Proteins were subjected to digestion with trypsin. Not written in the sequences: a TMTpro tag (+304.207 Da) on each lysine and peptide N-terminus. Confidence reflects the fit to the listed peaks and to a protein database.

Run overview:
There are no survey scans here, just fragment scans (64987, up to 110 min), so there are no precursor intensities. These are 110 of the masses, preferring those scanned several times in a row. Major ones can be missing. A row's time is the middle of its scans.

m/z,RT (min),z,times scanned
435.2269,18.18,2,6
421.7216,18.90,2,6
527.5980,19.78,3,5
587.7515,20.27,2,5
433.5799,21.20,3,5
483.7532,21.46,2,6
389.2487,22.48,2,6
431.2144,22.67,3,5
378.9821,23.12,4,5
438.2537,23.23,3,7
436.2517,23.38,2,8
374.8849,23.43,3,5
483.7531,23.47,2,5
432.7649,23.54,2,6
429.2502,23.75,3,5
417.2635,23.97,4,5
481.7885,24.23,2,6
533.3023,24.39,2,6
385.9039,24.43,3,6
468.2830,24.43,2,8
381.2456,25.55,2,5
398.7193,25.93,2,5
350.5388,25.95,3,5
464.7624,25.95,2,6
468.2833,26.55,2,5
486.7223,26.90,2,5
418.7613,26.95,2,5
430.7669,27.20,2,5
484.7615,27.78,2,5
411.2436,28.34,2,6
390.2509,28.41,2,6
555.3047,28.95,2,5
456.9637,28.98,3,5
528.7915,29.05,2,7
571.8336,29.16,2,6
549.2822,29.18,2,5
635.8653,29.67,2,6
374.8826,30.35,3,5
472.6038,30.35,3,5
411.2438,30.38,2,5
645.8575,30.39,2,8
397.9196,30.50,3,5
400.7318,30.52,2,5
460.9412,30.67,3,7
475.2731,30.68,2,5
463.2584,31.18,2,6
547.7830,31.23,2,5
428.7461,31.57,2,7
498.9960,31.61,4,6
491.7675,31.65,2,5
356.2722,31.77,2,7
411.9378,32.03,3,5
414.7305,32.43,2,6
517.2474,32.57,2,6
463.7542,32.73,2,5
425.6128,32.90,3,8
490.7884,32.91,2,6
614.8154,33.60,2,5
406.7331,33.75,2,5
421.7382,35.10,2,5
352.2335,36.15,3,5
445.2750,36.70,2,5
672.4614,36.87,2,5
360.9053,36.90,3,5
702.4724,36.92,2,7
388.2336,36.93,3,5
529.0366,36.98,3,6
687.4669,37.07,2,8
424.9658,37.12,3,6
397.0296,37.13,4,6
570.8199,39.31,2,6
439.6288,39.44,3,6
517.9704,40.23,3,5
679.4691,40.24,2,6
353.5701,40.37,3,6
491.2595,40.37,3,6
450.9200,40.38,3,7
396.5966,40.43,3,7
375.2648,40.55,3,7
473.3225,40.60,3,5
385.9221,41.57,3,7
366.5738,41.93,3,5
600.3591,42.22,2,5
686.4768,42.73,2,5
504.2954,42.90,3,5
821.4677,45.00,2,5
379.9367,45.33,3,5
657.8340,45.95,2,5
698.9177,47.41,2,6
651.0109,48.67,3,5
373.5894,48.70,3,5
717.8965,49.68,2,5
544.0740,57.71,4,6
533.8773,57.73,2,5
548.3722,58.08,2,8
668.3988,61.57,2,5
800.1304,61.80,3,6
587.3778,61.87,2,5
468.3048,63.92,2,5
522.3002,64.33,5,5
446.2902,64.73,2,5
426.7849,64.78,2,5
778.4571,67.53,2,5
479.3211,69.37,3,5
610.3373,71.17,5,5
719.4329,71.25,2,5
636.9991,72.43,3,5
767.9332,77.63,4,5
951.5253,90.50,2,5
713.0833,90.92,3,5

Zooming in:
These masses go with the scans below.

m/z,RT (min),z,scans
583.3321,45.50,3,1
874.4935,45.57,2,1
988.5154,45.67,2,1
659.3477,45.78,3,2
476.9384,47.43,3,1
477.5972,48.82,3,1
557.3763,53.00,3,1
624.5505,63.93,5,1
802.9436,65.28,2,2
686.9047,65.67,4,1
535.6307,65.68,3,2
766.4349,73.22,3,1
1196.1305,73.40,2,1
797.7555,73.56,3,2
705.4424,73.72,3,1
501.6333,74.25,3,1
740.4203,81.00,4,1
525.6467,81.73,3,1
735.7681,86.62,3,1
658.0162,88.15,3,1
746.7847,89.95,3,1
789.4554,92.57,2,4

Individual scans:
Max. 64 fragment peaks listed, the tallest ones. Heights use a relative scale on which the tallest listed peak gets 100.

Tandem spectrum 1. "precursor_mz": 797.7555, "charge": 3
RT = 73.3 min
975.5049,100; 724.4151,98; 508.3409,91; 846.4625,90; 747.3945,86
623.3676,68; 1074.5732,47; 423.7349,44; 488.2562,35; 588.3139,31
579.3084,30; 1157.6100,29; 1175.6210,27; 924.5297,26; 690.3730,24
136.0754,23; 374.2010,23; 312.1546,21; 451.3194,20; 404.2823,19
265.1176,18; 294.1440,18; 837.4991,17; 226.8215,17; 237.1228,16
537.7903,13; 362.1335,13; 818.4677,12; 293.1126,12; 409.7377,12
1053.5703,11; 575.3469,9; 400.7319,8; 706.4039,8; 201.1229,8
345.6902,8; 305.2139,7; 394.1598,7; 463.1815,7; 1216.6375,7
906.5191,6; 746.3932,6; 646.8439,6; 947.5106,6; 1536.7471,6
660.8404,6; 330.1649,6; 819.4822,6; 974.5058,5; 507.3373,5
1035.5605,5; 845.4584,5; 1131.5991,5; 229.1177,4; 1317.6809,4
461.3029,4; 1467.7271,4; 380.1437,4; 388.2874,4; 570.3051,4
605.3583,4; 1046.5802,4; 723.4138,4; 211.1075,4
Fragment matches: 136.0754: Imm-Y, 201.1229: internal VT, 211.1075: internal VE-H2O, 229.1177: internal VE, 237.1228: internal TY-CO, 265.1176: internal TY, 293.1126: internal YE, 305.2139: cleaved tag, 312.1546: internal EVT-H2O, 330.1649: internal EVT, 362.1335: internal YES-H2O, 380.1437: internal YES, 394.1598: internal TYE, 404.2823: b_1, 451.3194: y_1, 461.3029: b_2, 508.3409: y_2, 575.3469: b_3, 605.3583: y_3-H2O, 623.3676: y_3, 690.3730: b_4, 706.4039: y_4-H2O, 724.4151: y_4, 747.3945: b_5, 818.4677: a_6, 819.4822: y_5-H2O, 837.4991: y_5, 846.4625: b_6, 906.5191: y_6-H2O, 924.5297: y_6, 947.5106: a_7, 975.5049: b_7, 1035.5605: y_7-H2O, 1046.5802: a_8, 1053.5703: y_7, 1074.5732: b_8, 1157.6100: b_9-H2O, 1175.6210: b_9, 1216.6375: y_8, 1317.6809: y_9, 1467.7271: b_11, 1536.7471: b_12-H2O
Ranked matches:
#1 VGNDGVEVTYESLTDGK, high, 99%

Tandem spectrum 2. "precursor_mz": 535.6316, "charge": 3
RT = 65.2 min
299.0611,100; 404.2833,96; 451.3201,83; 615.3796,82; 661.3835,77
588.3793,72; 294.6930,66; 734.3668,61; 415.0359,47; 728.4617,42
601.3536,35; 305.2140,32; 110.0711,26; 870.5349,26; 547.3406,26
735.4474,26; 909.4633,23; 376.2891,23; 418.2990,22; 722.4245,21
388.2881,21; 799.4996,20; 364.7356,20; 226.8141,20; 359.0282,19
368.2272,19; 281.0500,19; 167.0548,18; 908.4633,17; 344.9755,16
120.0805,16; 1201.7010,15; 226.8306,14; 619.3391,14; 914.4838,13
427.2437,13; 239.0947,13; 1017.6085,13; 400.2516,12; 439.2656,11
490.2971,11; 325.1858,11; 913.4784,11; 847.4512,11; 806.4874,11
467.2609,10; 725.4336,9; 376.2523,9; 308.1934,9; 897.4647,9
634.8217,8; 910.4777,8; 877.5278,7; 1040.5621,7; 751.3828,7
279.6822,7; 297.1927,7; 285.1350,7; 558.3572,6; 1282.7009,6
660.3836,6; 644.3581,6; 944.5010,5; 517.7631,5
Fragment matches: 305.2140: cleaved tag, 418.2990: b_1, 490.2971: y_4, 547.3406: b_2, 619.3391: y_5, 644.3581: b_3-NH3, 661.3835: b_3, 734.3668: y_6, 847.4512: y_7, 944.5010: y_8
Ranked matches:
#1 IENPIDETTLR, high, 99%
Likely also present: VPGGLAAFHK/3 at m/z 535.66, with 451.3201: y_1, 558.3572: b_3, 588.3793: y_2, 615.3796: b_4, 728.4617: b_5, 735.4474: y_3, 799.4996: b_6, 806.4874: y_4, 870.5349: b_7, 1017.6085: b_8, 1201.7010: y_9

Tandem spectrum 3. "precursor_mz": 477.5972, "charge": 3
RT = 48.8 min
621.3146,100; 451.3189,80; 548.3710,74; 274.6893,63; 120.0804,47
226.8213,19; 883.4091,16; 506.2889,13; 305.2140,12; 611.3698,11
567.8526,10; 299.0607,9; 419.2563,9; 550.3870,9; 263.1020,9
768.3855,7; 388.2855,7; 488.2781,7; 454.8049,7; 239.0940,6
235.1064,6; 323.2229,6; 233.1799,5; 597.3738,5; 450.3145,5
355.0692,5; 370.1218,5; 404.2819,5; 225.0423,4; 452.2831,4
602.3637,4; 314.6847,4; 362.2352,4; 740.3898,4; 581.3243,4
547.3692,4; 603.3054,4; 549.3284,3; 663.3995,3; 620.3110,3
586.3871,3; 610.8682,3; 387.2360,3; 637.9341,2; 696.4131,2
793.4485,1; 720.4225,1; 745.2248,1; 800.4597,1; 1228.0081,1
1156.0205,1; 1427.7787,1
Fragment matches: 120.0804: Imm-F, 235.1064: internal DF-CO, 263.1020: internal DF, 274.6893: y_2++, 305.2140: cleaved tag, 362.2352: b_1, 419.2563: b_2, 451.3189: y_1, 488.2781: b_3-H2O, 506.2889: b_3, 548.3710: y_2, 603.3054: b_4-H2O, 621.3146: b_4, 663.3995: y_3, 740.3898: a_5, 768.3855: b_5, 883.4091: b_6
Ranked matches:
#1 GGSDFDPK, high, 99%

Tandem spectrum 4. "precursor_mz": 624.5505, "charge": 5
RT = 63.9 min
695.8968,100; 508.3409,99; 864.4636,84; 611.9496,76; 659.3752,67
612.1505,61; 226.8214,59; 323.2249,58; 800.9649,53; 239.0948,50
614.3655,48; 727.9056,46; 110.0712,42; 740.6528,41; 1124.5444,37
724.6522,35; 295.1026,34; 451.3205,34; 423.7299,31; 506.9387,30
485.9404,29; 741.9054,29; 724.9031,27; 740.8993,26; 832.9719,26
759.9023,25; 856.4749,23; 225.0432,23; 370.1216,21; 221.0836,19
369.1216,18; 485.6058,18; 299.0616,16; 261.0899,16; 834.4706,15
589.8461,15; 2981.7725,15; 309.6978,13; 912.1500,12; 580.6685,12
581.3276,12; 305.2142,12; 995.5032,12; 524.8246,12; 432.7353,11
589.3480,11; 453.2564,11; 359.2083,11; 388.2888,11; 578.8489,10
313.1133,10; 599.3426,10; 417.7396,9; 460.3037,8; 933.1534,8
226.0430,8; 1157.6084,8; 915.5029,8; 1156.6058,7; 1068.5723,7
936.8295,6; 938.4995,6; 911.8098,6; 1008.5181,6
Fragment matches: no assignments
Ranked matches: no reliable match

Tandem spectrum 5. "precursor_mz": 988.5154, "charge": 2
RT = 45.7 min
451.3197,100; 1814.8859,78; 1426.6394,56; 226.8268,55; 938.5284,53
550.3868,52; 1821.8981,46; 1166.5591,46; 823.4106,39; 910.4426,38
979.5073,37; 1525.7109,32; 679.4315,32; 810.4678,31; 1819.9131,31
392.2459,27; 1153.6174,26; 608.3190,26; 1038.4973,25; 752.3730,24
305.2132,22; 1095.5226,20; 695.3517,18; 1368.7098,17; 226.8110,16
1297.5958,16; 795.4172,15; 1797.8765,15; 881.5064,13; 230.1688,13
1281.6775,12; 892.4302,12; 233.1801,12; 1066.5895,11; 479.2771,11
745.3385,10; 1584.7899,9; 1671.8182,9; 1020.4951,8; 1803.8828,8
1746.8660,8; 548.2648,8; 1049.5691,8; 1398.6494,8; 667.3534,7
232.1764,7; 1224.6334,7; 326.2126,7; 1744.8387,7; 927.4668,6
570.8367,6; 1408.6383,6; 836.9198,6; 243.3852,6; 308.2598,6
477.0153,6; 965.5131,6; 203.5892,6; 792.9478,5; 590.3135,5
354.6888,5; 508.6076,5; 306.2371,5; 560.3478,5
Fragment matches: 305.2132: cleaved tag, 392.2459: b_1, 451.3197: y_1, 479.2771: b_2, 550.3868: y_2, 590.3135: b_3-H2O, 608.3190: b_3, 667.3534: a_4, 679.4315: y_3, 695.3517: b_4, 752.3730: b_5, 795.4172: a_6, 810.4678: y_4, 823.4106: b_6, 881.5064: y_5, 892.4302: b_7-H2O, 910.4426: b_7, 938.5284: y_6, 979.5073: precursor-H2O++, 1020.4951: b_8-H2O, 1038.4973: b_8, 1049.5691: y_7-NH3, 1066.5895: y_7, 1095.5226: b_9, 1153.6174: y_8, 1166.5591: b_10, 1281.6775: y_10, 1297.5958: b_11, 1368.7098: y_11, 1398.6494: a_12, 1408.6383: b_12-H2O, 1426.6394: b_12, 1525.7109: b_13, 1584.7899: y_13
Ranked matches:
#1 SSESGASQGAMEVK, high, 99%

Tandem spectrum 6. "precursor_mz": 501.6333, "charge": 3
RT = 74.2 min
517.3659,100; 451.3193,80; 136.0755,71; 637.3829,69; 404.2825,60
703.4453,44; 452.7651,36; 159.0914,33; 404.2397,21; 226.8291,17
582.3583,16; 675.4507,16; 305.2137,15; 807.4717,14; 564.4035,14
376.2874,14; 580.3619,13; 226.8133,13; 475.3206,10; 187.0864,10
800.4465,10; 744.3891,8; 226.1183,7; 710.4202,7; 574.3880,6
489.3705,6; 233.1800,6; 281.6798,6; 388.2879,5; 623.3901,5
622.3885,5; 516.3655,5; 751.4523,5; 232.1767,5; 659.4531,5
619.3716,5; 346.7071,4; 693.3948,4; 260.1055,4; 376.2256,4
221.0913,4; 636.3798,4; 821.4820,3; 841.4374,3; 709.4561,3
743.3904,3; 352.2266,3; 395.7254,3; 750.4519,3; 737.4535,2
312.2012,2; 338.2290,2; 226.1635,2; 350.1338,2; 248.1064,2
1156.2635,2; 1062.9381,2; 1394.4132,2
Fragment matches: 136.0755: Imm-Y, 159.0914: Imm-W, 221.0913: internal YG, 226.1635: y_1++, 281.6798: y_2-H2O++, 305.2137: cleaved tag, 350.1338: internal YGE, 376.2874: a_1, 404.2825: b_1, 451.3193: y_1, 489.3705: a_2, 517.3659: b_2, 580.3619: y_2, 619.3716: y_3-H2O, 637.3829: y_3, 675.4507: a_3, 703.4453: b_3, 800.4465: y_4
Ranked matches:
#1 VLWYGEK, high, 99%

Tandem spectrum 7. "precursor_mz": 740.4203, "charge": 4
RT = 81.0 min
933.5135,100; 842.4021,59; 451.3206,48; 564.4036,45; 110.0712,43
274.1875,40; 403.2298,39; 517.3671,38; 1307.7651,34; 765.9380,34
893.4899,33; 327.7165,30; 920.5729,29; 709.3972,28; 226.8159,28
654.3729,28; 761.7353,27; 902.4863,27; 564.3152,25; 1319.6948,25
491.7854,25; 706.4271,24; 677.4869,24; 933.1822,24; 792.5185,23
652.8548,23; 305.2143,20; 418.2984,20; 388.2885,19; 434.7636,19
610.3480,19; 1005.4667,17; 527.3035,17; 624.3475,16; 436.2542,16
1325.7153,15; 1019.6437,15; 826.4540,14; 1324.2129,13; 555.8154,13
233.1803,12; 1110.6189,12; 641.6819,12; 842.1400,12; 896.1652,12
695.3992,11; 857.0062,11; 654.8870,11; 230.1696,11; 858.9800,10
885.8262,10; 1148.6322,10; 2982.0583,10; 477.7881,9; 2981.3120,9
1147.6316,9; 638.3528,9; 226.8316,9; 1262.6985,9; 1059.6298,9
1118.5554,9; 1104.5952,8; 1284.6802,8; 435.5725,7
Fragment matches: 274.1875: y_2, 305.2143: cleaved tag, 403.2298: y_3, 436.2542: b_1, 564.3152: b_3, 706.4271: y_12+++, 826.4540: b_9++, 842.4021: b_5, 1005.4667: b_6, 1118.5554: b_7, 1307.7651: y_8
Ranked matches:
#1 MGAYDYLTKPFKIDEVR, high, 99%

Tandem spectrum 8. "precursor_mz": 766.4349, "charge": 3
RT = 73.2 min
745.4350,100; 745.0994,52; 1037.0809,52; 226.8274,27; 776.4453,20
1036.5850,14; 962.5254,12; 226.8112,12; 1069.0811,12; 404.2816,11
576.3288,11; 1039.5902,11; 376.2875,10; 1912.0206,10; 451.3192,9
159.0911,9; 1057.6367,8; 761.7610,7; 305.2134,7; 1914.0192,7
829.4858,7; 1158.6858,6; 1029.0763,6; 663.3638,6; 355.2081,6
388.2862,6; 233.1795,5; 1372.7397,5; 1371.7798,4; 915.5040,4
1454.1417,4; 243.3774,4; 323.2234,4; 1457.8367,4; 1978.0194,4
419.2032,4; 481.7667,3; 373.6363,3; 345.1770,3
Fragment matches: 159.0911: Imm-W, 305.2134: cleaved tag, 355.2081: y_3-CH4SO, 376.2875: a_1, 404.2816: b_1, 419.2032: y_3, 576.3288: b_3, 663.3638: b_4, 745.0994: precursor-CH4SO+++, 745.4350: precursor-CH4SO+++ M+1, 776.4453: b_5, 962.5254: b_6, 1057.6367: y_7-CH4SO, 1158.6858: y_8-CH4SO
Ranked matches:
#1 VGDSLWLTGVNKPM(+15.99)R, fairly high, 90%

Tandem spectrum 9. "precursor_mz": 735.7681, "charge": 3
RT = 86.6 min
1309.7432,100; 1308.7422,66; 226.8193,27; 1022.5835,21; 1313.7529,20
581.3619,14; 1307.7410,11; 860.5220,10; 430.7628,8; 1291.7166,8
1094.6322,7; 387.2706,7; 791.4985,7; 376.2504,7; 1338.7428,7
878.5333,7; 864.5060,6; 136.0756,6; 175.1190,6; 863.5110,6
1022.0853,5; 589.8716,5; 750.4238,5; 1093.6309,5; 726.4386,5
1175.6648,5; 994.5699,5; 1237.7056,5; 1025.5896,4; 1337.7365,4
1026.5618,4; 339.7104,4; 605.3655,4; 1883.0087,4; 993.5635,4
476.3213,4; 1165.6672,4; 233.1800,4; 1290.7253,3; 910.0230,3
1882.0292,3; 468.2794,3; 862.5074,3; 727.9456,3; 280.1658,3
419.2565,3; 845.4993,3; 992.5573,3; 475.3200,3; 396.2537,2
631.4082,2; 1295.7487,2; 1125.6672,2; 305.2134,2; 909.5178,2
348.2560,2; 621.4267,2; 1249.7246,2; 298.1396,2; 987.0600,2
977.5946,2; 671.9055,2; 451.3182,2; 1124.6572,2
Fragment matches: 136.0756: Imm-Y, 175.1190: y_1, 305.2134: cleaved tag, 387.2706: y_3, 419.2565: b_1, 581.3619: b_5-NH3++, 589.8716: b_5++, 631.4082: b_3, 727.9456: b_7++, 909.5178: b_10++, 910.0230: b_10++ M+1, 1026.5618: y_8
Ranked matches:
#1 NLVKDYIFTDLVR isolated at M+1, medium, 75%

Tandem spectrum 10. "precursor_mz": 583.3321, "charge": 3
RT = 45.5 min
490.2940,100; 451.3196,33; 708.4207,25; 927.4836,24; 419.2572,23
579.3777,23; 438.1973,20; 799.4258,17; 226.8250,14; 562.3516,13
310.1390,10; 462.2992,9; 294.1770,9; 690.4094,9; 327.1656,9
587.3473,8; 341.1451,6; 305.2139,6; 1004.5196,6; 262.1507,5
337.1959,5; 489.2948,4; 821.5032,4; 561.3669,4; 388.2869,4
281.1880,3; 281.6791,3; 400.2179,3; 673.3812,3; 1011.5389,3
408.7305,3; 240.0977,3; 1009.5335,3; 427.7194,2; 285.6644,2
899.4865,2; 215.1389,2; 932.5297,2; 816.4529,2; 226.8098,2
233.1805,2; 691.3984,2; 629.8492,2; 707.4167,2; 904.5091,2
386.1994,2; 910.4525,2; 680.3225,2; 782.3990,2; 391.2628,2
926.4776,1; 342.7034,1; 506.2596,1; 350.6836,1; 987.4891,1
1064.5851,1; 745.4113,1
Fragment matches: 281.6791: y_2-NH3++, 305.2139: cleaved tag, 310.1390: internal PPD, 341.1451: internal PDQ, 391.2628: a_1, 419.2572: b_1, 438.1973: internal PPDQ, 451.3196: y_1, 462.2992: a_2, 490.2940: b_2, 561.3669: y_2-H2O, 562.3516: y_2-NH3, 579.3777: y_2, 587.3473: b_3, 629.8492: y_8++, 680.3225: internal PPDQIE, 690.4094: y_3-H2O, 691.3984: y_3-NH3, 708.4207: y_3, 782.3990: b_5-NH3, 799.4258: b_5, 821.5032: y_4, 899.4865: a_6, 910.4525: b_6-NH3, 927.4836: b_6, 932.5297: y_5-NH3, 1064.5851: y_6
Ranked matches:
#1 NAPPDQIEQK, high, 99%

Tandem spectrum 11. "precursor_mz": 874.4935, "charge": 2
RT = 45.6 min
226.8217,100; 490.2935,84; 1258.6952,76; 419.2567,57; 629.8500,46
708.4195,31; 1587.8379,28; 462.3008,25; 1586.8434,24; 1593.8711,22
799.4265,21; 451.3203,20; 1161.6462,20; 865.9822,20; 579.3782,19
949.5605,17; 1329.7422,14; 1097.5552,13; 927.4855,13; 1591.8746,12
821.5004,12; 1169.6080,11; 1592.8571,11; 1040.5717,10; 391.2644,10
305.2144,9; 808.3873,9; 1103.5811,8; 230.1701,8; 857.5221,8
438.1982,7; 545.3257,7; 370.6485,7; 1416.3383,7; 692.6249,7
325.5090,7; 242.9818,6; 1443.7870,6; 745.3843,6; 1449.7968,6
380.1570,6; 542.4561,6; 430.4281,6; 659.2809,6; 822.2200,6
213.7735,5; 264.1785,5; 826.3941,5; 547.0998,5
The same neutral mass as scan 10, at another charge and at about the same time. Shared peaks include that scan's b_2, b_5, b_6, y_1, y_2, y_3, y_4 and y_8++.
Fragment matches: 305.2144: cleaved tag, 391.2644: a_1, 419.2567: b_1, 438.1982: internal PPDQ, 451.3203: y_1, 462.3008: a_2, 490.2935: b_2, 579.3782: y_2, 629.8500: y_8++, 708.4195: y_3, 799.4265: b_5, 821.5004: y_4, 865.9822: precursor-NH3++, 927.4855: b_6, 949.5605: y_5, 1040.5717: b_7, 1161.6462: y_7, 1169.6080: b_8, 1258.6952: y_8, 1329.7422: y_9
Ranked matches:
#1 NAPPDQIEQK, high, 99%

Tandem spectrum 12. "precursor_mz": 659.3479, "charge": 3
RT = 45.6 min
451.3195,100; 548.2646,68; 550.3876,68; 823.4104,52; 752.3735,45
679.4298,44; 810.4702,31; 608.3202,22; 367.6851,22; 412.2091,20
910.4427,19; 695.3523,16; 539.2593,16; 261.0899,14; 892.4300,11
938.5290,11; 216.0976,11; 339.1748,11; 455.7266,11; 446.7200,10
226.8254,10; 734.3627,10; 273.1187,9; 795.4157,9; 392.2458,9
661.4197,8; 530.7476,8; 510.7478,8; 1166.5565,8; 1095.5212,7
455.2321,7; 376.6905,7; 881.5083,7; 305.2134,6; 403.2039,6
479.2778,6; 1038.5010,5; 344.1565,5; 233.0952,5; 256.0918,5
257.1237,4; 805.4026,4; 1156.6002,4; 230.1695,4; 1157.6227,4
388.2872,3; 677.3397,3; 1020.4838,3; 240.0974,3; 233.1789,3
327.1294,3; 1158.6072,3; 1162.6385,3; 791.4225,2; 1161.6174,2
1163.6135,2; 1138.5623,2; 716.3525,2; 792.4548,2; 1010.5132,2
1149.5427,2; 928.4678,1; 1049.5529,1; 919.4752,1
The same neutral mass as scan 5, in a different charge state and at about the same time. Recurring here: scan 5's b_9, b_10, y_1, y_2, y_3, y_4, y_5 and y_6.
Fragment matches: 216.0976: internal SQ, 233.0952: internal ME-CO, 257.1237: internal QGA, 261.0899: internal ME, 273.1187: internal SQG, 305.2134: cleaved tag, 344.1565: internal GASQ, 392.2458: b_1, 451.3195: y_1, 479.2778: b_2, 550.3876: y_2, 608.3202: b_3, 661.4197: y_3-H2O, 677.3397: b_4-H2O, 679.4298: y_3, 695.3523: b_4, 734.3627: b_5-H2O, 752.3735: b_5, 792.4548: y_4-H2O, 795.4157: a_6, 805.4026: b_6-H2O, 810.4702: y_4, 823.4104: b_6, 881.5083: y_5, 892.4300: b_7-H2O, 910.4427: b_7, 938.5290: y_6, 1020.4838: b_8-H2O, 1038.5010: b_8, 1049.5529: y_7-NH3, 1095.5212: b_9, 1138.5623: a_10, 1149.5427: b_10-NH3, 1166.5565: b_10
Ranked matches:
#1 SSESGASQGAMEVK, high, 99%

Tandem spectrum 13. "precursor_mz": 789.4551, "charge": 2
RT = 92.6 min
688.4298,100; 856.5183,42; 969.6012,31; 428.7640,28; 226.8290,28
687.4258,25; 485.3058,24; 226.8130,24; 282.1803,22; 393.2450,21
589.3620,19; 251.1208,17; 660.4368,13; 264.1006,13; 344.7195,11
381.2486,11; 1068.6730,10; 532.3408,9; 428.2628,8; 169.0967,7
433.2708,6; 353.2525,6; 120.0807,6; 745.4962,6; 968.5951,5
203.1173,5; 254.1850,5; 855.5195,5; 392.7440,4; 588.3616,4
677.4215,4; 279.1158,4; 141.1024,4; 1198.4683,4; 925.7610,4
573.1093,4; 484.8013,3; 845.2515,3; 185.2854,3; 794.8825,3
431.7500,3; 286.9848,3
Fragment matches: 120.0807: Imm-F, 141.1024: internal PA-CO, 169.0967: internal PA, 251.1208: internal FM-CO, 264.1006: y_2, 279.1158: internal FM, 282.1803: internal PAL, 381.2486: internal VPAL, 433.2708: b_1, 532.3408: b_2, 589.3620: b_3, 660.4368: a_4, 688.4298: b_4, 856.5183: b_6, 969.6012: b_7, 1068.6730: b_8
Ranked matches:
#1 QVGVPALVVFMN, high, 99%

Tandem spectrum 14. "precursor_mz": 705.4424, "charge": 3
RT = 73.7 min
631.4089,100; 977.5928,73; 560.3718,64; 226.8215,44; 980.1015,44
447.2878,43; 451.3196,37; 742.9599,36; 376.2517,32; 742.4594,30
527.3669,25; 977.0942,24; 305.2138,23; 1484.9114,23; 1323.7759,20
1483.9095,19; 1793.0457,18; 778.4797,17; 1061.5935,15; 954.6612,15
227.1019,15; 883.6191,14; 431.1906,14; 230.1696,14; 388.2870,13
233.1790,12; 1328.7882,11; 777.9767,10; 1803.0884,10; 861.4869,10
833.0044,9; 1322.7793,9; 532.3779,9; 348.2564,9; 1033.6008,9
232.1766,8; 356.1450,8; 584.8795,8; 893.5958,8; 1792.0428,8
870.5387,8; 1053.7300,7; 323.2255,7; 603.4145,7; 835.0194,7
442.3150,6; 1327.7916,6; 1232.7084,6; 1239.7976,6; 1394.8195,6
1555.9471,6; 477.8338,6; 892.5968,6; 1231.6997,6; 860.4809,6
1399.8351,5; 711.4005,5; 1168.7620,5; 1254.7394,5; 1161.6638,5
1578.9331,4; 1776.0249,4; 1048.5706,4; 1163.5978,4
Fragment matches: 305.2138: cleaved tag, 348.2564: a_1, 376.2517: b_1, 431.1906: internal PFAD, 442.3150: y_2++, 447.2878: b_2, 451.3196: y_1, 477.8338: y_3++, 527.3669: y_4++, 532.3779: a_3, 560.3718: b_3, 584.8795: y_5++, 603.4145: a_4, 631.4089: b_4, 742.4594: y_8++, 742.9599: y_8++ M+1, 777.9767: y_9++, 778.4797: y_9++ M+1, 883.6191: y_2, 954.6612: y_3, 1033.6008: a_8, 1053.7300: y_4, 1061.5935: b_8, 1168.7620: y_5, 1231.6997: b_10, 1232.7084: b_10 M+1, 1239.7976: y_6, 1483.9095: y_8, 1484.9114: y_8 M+1
Ranked matches:
#1 AALAPFADVAKK, high, 99%

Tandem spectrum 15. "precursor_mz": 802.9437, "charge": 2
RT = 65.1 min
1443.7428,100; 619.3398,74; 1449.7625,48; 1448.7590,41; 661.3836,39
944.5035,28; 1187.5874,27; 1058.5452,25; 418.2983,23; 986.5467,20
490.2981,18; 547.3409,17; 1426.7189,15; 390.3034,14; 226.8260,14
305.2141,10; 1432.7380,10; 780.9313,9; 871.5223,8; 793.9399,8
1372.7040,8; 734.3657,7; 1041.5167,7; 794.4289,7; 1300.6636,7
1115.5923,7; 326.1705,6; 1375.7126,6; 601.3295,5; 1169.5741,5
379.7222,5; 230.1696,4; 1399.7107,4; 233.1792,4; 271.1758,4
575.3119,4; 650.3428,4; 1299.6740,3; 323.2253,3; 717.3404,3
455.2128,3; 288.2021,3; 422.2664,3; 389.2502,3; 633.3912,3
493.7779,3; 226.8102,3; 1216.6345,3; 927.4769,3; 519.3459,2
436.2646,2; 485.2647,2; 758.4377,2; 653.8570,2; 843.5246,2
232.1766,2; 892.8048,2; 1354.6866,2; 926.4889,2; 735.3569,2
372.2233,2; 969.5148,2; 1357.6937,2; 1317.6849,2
Same neutral mass as scan 2, in a different charge state and at about the same time. Recurring here: that scan's b_1, b_2, b_3, y_4, y_5, y_6 and y_8.
Fragment matches: 271.1758: y_2-NH3, 288.2021: y_2, 305.2141: cleaved tag, 326.1705: internal PID, 372.2233: y_3-NH3, 389.2502: y_3, 390.3034: a_1, 418.2983: b_1, 455.2128: internal PIDE, 490.2981: y_4, 519.3459: a_2, 547.3409: b_2, 601.3295: y_5-H2O, 619.3398: y_5, 633.3912: a_3, 661.3836: b_3, 717.3404: y_6-NH3, 734.3657: y_6, 758.4377: b_4, 793.9399: precursor-H2O++, 794.4289: precursor-NH3++, 843.5246: a_5, 871.5223: b_5, 926.4889: y_8-H2O, 927.4769: y_8-NH3, 944.5035: y_8, 969.5148: b_6-NH3, 986.5467: b_6, 1041.5167: y_9-NH3, 1058.5452: y_9, 1115.5923: b_7, 1169.5741: y_10-H2O, 1187.5874: y_10, 1216.6345: b_8, 1299.6740: b_9-H2O, 1300.6636: b_9-NH3, 1317.6849: b_9
Ranked matches:
#1 IENPIDETTLR, high, 99%

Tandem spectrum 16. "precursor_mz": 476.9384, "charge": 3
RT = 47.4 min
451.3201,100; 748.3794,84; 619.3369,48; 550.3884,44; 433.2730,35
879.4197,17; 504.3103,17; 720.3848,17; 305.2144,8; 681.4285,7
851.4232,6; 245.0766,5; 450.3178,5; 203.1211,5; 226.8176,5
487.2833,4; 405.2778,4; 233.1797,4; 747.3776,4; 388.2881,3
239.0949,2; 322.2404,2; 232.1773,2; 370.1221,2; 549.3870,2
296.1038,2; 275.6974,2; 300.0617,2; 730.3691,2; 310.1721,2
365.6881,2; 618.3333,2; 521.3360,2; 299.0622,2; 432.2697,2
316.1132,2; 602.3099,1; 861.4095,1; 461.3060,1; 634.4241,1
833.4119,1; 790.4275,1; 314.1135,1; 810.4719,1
Fragment matches: 245.0766: internal DE, 275.6974: y_2++, 305.2144: cleaved tag, 316.1132: internal ADE, 405.2778: a_1, 433.2730: b_1, 451.3201: y_1, 487.2833: b_2-NH3, 504.3103: b_2, 550.3884: y_2, 602.3099: b_3-NH3, 619.3369: b_3, 681.4285: y_3, 720.3848: a_4, 730.3691: b_4-H2O, 748.3794: b_4, 810.4719: y_4, 851.4232: a_5, 861.4095: b_5-H2O, 879.4197: b_5
Ranked matches:
#1 QADEMVK, high, 99%

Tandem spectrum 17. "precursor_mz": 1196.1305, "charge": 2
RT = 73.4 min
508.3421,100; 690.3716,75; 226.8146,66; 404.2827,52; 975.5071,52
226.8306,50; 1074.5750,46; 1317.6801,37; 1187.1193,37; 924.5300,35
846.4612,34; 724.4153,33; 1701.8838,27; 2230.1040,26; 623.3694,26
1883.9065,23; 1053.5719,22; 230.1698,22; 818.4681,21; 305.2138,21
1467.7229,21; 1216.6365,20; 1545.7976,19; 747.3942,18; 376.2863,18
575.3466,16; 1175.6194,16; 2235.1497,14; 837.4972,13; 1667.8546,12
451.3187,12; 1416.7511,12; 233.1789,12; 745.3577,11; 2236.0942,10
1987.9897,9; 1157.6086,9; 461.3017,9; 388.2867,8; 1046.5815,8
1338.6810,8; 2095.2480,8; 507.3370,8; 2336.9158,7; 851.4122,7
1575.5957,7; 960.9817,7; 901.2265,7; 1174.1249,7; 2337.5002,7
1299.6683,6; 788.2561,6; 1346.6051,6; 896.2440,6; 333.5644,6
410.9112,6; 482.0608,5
Same neutral mass as scan 1, at another charge and at about the same time. Recurring here: that scan's y_2, y_3, y_4, y_5, y_6, y_7, y_8 and y_9.
Fragment matches: 305.2138: cleaved tag, 376.2863: a_1, 404.2827: b_1, 451.3187: y_1, 461.3017: b_2, 508.3421: y_2, 575.3466: b_3, 623.3694: y_3, 690.3716: b_4, 724.4153: y_4, 747.3942: b_5, 818.4681: a_6, 837.4972: y_5, 846.4612: b_6, 924.5300: y_6, 975.5071: b_7, 1046.5815: a_8, 1053.5719: y_7, 1074.5750: b_8, 1157.6086: b_9-H2O, 1175.6194: b_9, 1187.1193: precursor-H2O++, 1216.6365: y_8, 1299.6683: y_9-H2O, 1317.6801: y_9, 1338.6810: b_10, 1416.7511: y_10, 1467.7229: b_11, 1545.7976: y_11, 1667.8546: b_13, 1701.8838: y_13, 1883.9065: b_15, 1987.9897: y_16
Ranked matches:
#1 VGNDGVEVTYESLTDGK, high, 99%

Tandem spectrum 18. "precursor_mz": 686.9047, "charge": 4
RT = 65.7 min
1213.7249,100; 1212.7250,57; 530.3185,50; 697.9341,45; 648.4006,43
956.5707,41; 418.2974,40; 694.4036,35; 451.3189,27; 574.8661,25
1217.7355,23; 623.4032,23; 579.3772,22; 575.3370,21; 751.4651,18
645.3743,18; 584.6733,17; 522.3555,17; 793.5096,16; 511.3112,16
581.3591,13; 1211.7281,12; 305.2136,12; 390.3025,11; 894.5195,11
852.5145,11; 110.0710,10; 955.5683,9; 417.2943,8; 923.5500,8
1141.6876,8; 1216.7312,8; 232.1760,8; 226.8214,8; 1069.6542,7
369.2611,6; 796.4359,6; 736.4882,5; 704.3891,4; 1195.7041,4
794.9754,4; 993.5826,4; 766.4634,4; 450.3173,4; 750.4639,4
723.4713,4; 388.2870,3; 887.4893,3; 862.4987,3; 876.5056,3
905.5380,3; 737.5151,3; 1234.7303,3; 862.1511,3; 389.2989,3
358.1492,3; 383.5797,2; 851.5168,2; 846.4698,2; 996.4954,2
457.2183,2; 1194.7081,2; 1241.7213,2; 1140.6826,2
Fragment matches: 110.0710: Imm-H, 305.2136: cleaved tag, 358.1492: internal HGY, 369.2611: b_1++, 451.3189: y_1, 457.2183: internal VHGY, 511.3112: b_8+++, 522.3555: y_2, 530.3185: b_9+++, 574.8661: b_5++, 579.3772: y_3, 584.6733: b_10+++, 648.4006: b_6++, 694.4036: y_4, 697.9341: b_7++, 737.5151: b_1, 766.4634: b_8++, 794.9754: b_9++, 846.4698: y_13-H2O++, 876.5056: b_10++, 894.5195: y_6, 993.5826: y_7
Ranked matches:
#1 KPSNLFVHGYVTVN(+0.98)GAK, high, 99%

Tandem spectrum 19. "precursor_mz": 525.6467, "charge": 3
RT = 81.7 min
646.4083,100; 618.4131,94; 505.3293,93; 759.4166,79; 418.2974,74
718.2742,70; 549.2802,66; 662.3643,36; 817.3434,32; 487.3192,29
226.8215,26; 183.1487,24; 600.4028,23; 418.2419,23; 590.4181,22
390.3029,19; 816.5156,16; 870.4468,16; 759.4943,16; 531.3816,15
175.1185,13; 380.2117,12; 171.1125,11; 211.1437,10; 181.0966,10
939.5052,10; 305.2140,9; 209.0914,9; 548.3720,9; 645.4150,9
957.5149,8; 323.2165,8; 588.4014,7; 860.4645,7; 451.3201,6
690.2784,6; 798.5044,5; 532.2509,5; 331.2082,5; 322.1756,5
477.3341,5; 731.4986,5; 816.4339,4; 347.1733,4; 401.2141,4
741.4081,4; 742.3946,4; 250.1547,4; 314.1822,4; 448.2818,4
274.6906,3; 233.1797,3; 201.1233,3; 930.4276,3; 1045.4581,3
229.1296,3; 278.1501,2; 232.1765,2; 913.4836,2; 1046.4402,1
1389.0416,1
Fragment matches: 175.1185: y_1, 183.1487: internal LP-CO, 201.1233: internal SL, 211.1437: internal LP, 305.2140: cleaved tag, 314.1822: y_3-NH3, 331.2082: y_3, 380.2117: y_7++, 390.3029: a_1, 401.2141: y_4-NH3, 418.2419: y_4, 418.2974: b_1, 477.3341: a_2, 487.3192: b_2-H2O, 505.3293: b_2, 532.2509: y_5-NH3, 549.2802: y_5, 590.4181: a_3, 600.4028: b_3-H2O, 618.4131: b_3, 662.3643: y_6, 741.4081: y_7-H2O, 742.3946: y_7-NH3, 759.4166: y_7, 798.5044: b_5-H2O, 816.5156: b_5, 860.4645: y_8, 939.5052: y_9-H2O, 957.5149: y_9
Ranked matches:
#1 ISLPTPIMSGVR, high, 99%

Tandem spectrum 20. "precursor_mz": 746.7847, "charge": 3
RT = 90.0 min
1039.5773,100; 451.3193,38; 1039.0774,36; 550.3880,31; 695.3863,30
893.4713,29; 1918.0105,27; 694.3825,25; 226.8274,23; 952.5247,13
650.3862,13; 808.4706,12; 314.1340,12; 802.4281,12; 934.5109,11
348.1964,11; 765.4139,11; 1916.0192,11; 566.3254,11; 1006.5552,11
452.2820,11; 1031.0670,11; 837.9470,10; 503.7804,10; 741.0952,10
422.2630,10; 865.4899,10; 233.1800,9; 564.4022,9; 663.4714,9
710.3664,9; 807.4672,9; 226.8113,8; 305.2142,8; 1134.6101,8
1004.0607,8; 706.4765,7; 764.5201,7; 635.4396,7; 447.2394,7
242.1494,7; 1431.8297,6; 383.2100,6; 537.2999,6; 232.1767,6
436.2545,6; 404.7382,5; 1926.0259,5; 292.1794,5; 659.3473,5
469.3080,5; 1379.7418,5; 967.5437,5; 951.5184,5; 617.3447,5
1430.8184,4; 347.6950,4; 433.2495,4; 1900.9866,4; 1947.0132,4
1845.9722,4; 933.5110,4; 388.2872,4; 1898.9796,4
Fragment matches: 305.2142: cleaved tag, 436.2545: b_1, 451.3193: y_1, 537.2999: b_2, 550.3880: y_2, 650.3862: b_3, 663.4714: y_3, 764.5201: y_4, 765.4139: b_4, 893.4713: b_5, 1006.5552: b_6, 1134.6101: b_7
Ranked matches:
#1 MTLDQLQVLQTIVK, high, 99%

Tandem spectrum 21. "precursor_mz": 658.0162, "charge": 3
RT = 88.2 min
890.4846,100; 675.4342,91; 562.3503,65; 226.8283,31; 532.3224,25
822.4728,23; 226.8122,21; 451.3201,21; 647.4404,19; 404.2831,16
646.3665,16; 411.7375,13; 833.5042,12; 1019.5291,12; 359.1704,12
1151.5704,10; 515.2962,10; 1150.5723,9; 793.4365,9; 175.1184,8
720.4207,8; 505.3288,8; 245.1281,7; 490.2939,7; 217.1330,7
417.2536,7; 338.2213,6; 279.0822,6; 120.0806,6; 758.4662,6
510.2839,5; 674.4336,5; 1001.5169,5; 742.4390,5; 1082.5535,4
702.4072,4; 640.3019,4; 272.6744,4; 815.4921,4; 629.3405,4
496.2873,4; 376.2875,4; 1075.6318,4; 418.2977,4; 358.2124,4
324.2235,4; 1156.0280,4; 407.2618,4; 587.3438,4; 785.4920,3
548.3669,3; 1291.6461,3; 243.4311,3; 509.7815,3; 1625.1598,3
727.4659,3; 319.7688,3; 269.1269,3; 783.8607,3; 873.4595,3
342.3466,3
Fragment matches: 120.0806: Imm-F, 175.1184: y_1, 217.1330: internal PF-CO, 245.1281: internal PF, 279.0822: internal M(+15.99)M, 358.2124: internal PFL, 359.1704: internal PFN, 376.2875: a_1, 404.2831: b_1, 505.3288: b_2, 515.2962: y_4-NH3, 532.3224: y_4, 562.3503: b_3, 629.3405: y_5-NH3, 640.3019: y_10-H2O++, 646.3665: y_5, 647.4404: a_4, 675.4342: b_4, 793.4365: y_6, 822.4728: b_5, 873.4595: y_7-NH3, 890.4846: y_7, 1001.5169: y_8-H2O, 1019.5291: y_8, 1082.5535: b_7, 1150.5723: y_9, 1151.5704: y_9 M+1
Ranked matches:
#1 VTGIM(+15.99)MEPFNPFLR, high, 99%

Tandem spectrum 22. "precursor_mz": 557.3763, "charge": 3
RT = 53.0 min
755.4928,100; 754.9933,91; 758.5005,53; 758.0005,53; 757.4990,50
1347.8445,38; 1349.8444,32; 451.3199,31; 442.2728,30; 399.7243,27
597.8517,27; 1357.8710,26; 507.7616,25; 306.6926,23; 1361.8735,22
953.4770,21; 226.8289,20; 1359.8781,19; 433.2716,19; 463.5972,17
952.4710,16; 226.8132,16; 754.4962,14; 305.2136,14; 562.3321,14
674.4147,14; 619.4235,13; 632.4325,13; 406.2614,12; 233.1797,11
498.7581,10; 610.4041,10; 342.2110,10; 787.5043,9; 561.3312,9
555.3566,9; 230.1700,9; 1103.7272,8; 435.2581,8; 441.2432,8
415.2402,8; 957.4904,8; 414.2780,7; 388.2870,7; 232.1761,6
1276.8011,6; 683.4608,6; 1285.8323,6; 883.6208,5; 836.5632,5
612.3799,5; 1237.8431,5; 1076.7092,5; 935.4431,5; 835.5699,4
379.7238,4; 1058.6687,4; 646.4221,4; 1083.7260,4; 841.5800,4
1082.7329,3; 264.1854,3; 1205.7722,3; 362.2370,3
Fragment matches: 305.2136: cleaved tag, 433.2716: b_1, 451.3199: y_1, 561.3312: b_3, 610.4041: b_6++, 619.4235: y_6++, 646.4221: a_4, 674.4147: b_4, 787.5043: b_5, 883.6208: y_2, 1237.8431: y_6
Ranked matches:
#1 QAGILKK, fairly high, 90%

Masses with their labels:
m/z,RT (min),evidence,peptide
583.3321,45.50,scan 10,NAPPDQIEQK
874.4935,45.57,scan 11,NAPPDQIEQK
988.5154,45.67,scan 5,SSESGASQGAMEVK
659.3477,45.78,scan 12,SSESGASQGAMEVK
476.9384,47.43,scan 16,QADEMVK
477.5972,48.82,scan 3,GGSDFDPK
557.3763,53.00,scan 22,QAGILKK
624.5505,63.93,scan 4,unlabelled
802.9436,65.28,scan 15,IENPIDETTLR
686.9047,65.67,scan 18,KPSNLFVHGYVTVN(+0.98)GAK
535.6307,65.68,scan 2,IENPIDETTLR
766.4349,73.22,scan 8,VGDSLWLTGVNKPM(+15.99)R
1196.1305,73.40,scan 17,VGNDGVEVTYESLTDGK
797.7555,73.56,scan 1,VGNDGVEVTYESLTDGK
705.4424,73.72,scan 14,AALAPFADVAKK
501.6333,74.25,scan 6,VLWYGEK
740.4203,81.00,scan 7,MGAYDYLTKPFKIDEVR
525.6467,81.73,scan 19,ISLPTPIMSGVR
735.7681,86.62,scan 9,NLVKDYIFTDLVR isolated at M+1 (uncertain)
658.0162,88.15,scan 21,VTGIM(+15.99)MEPFNPFLR
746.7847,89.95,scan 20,MTLDQLQVLQTIVK
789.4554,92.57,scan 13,QVGVPALVVFMN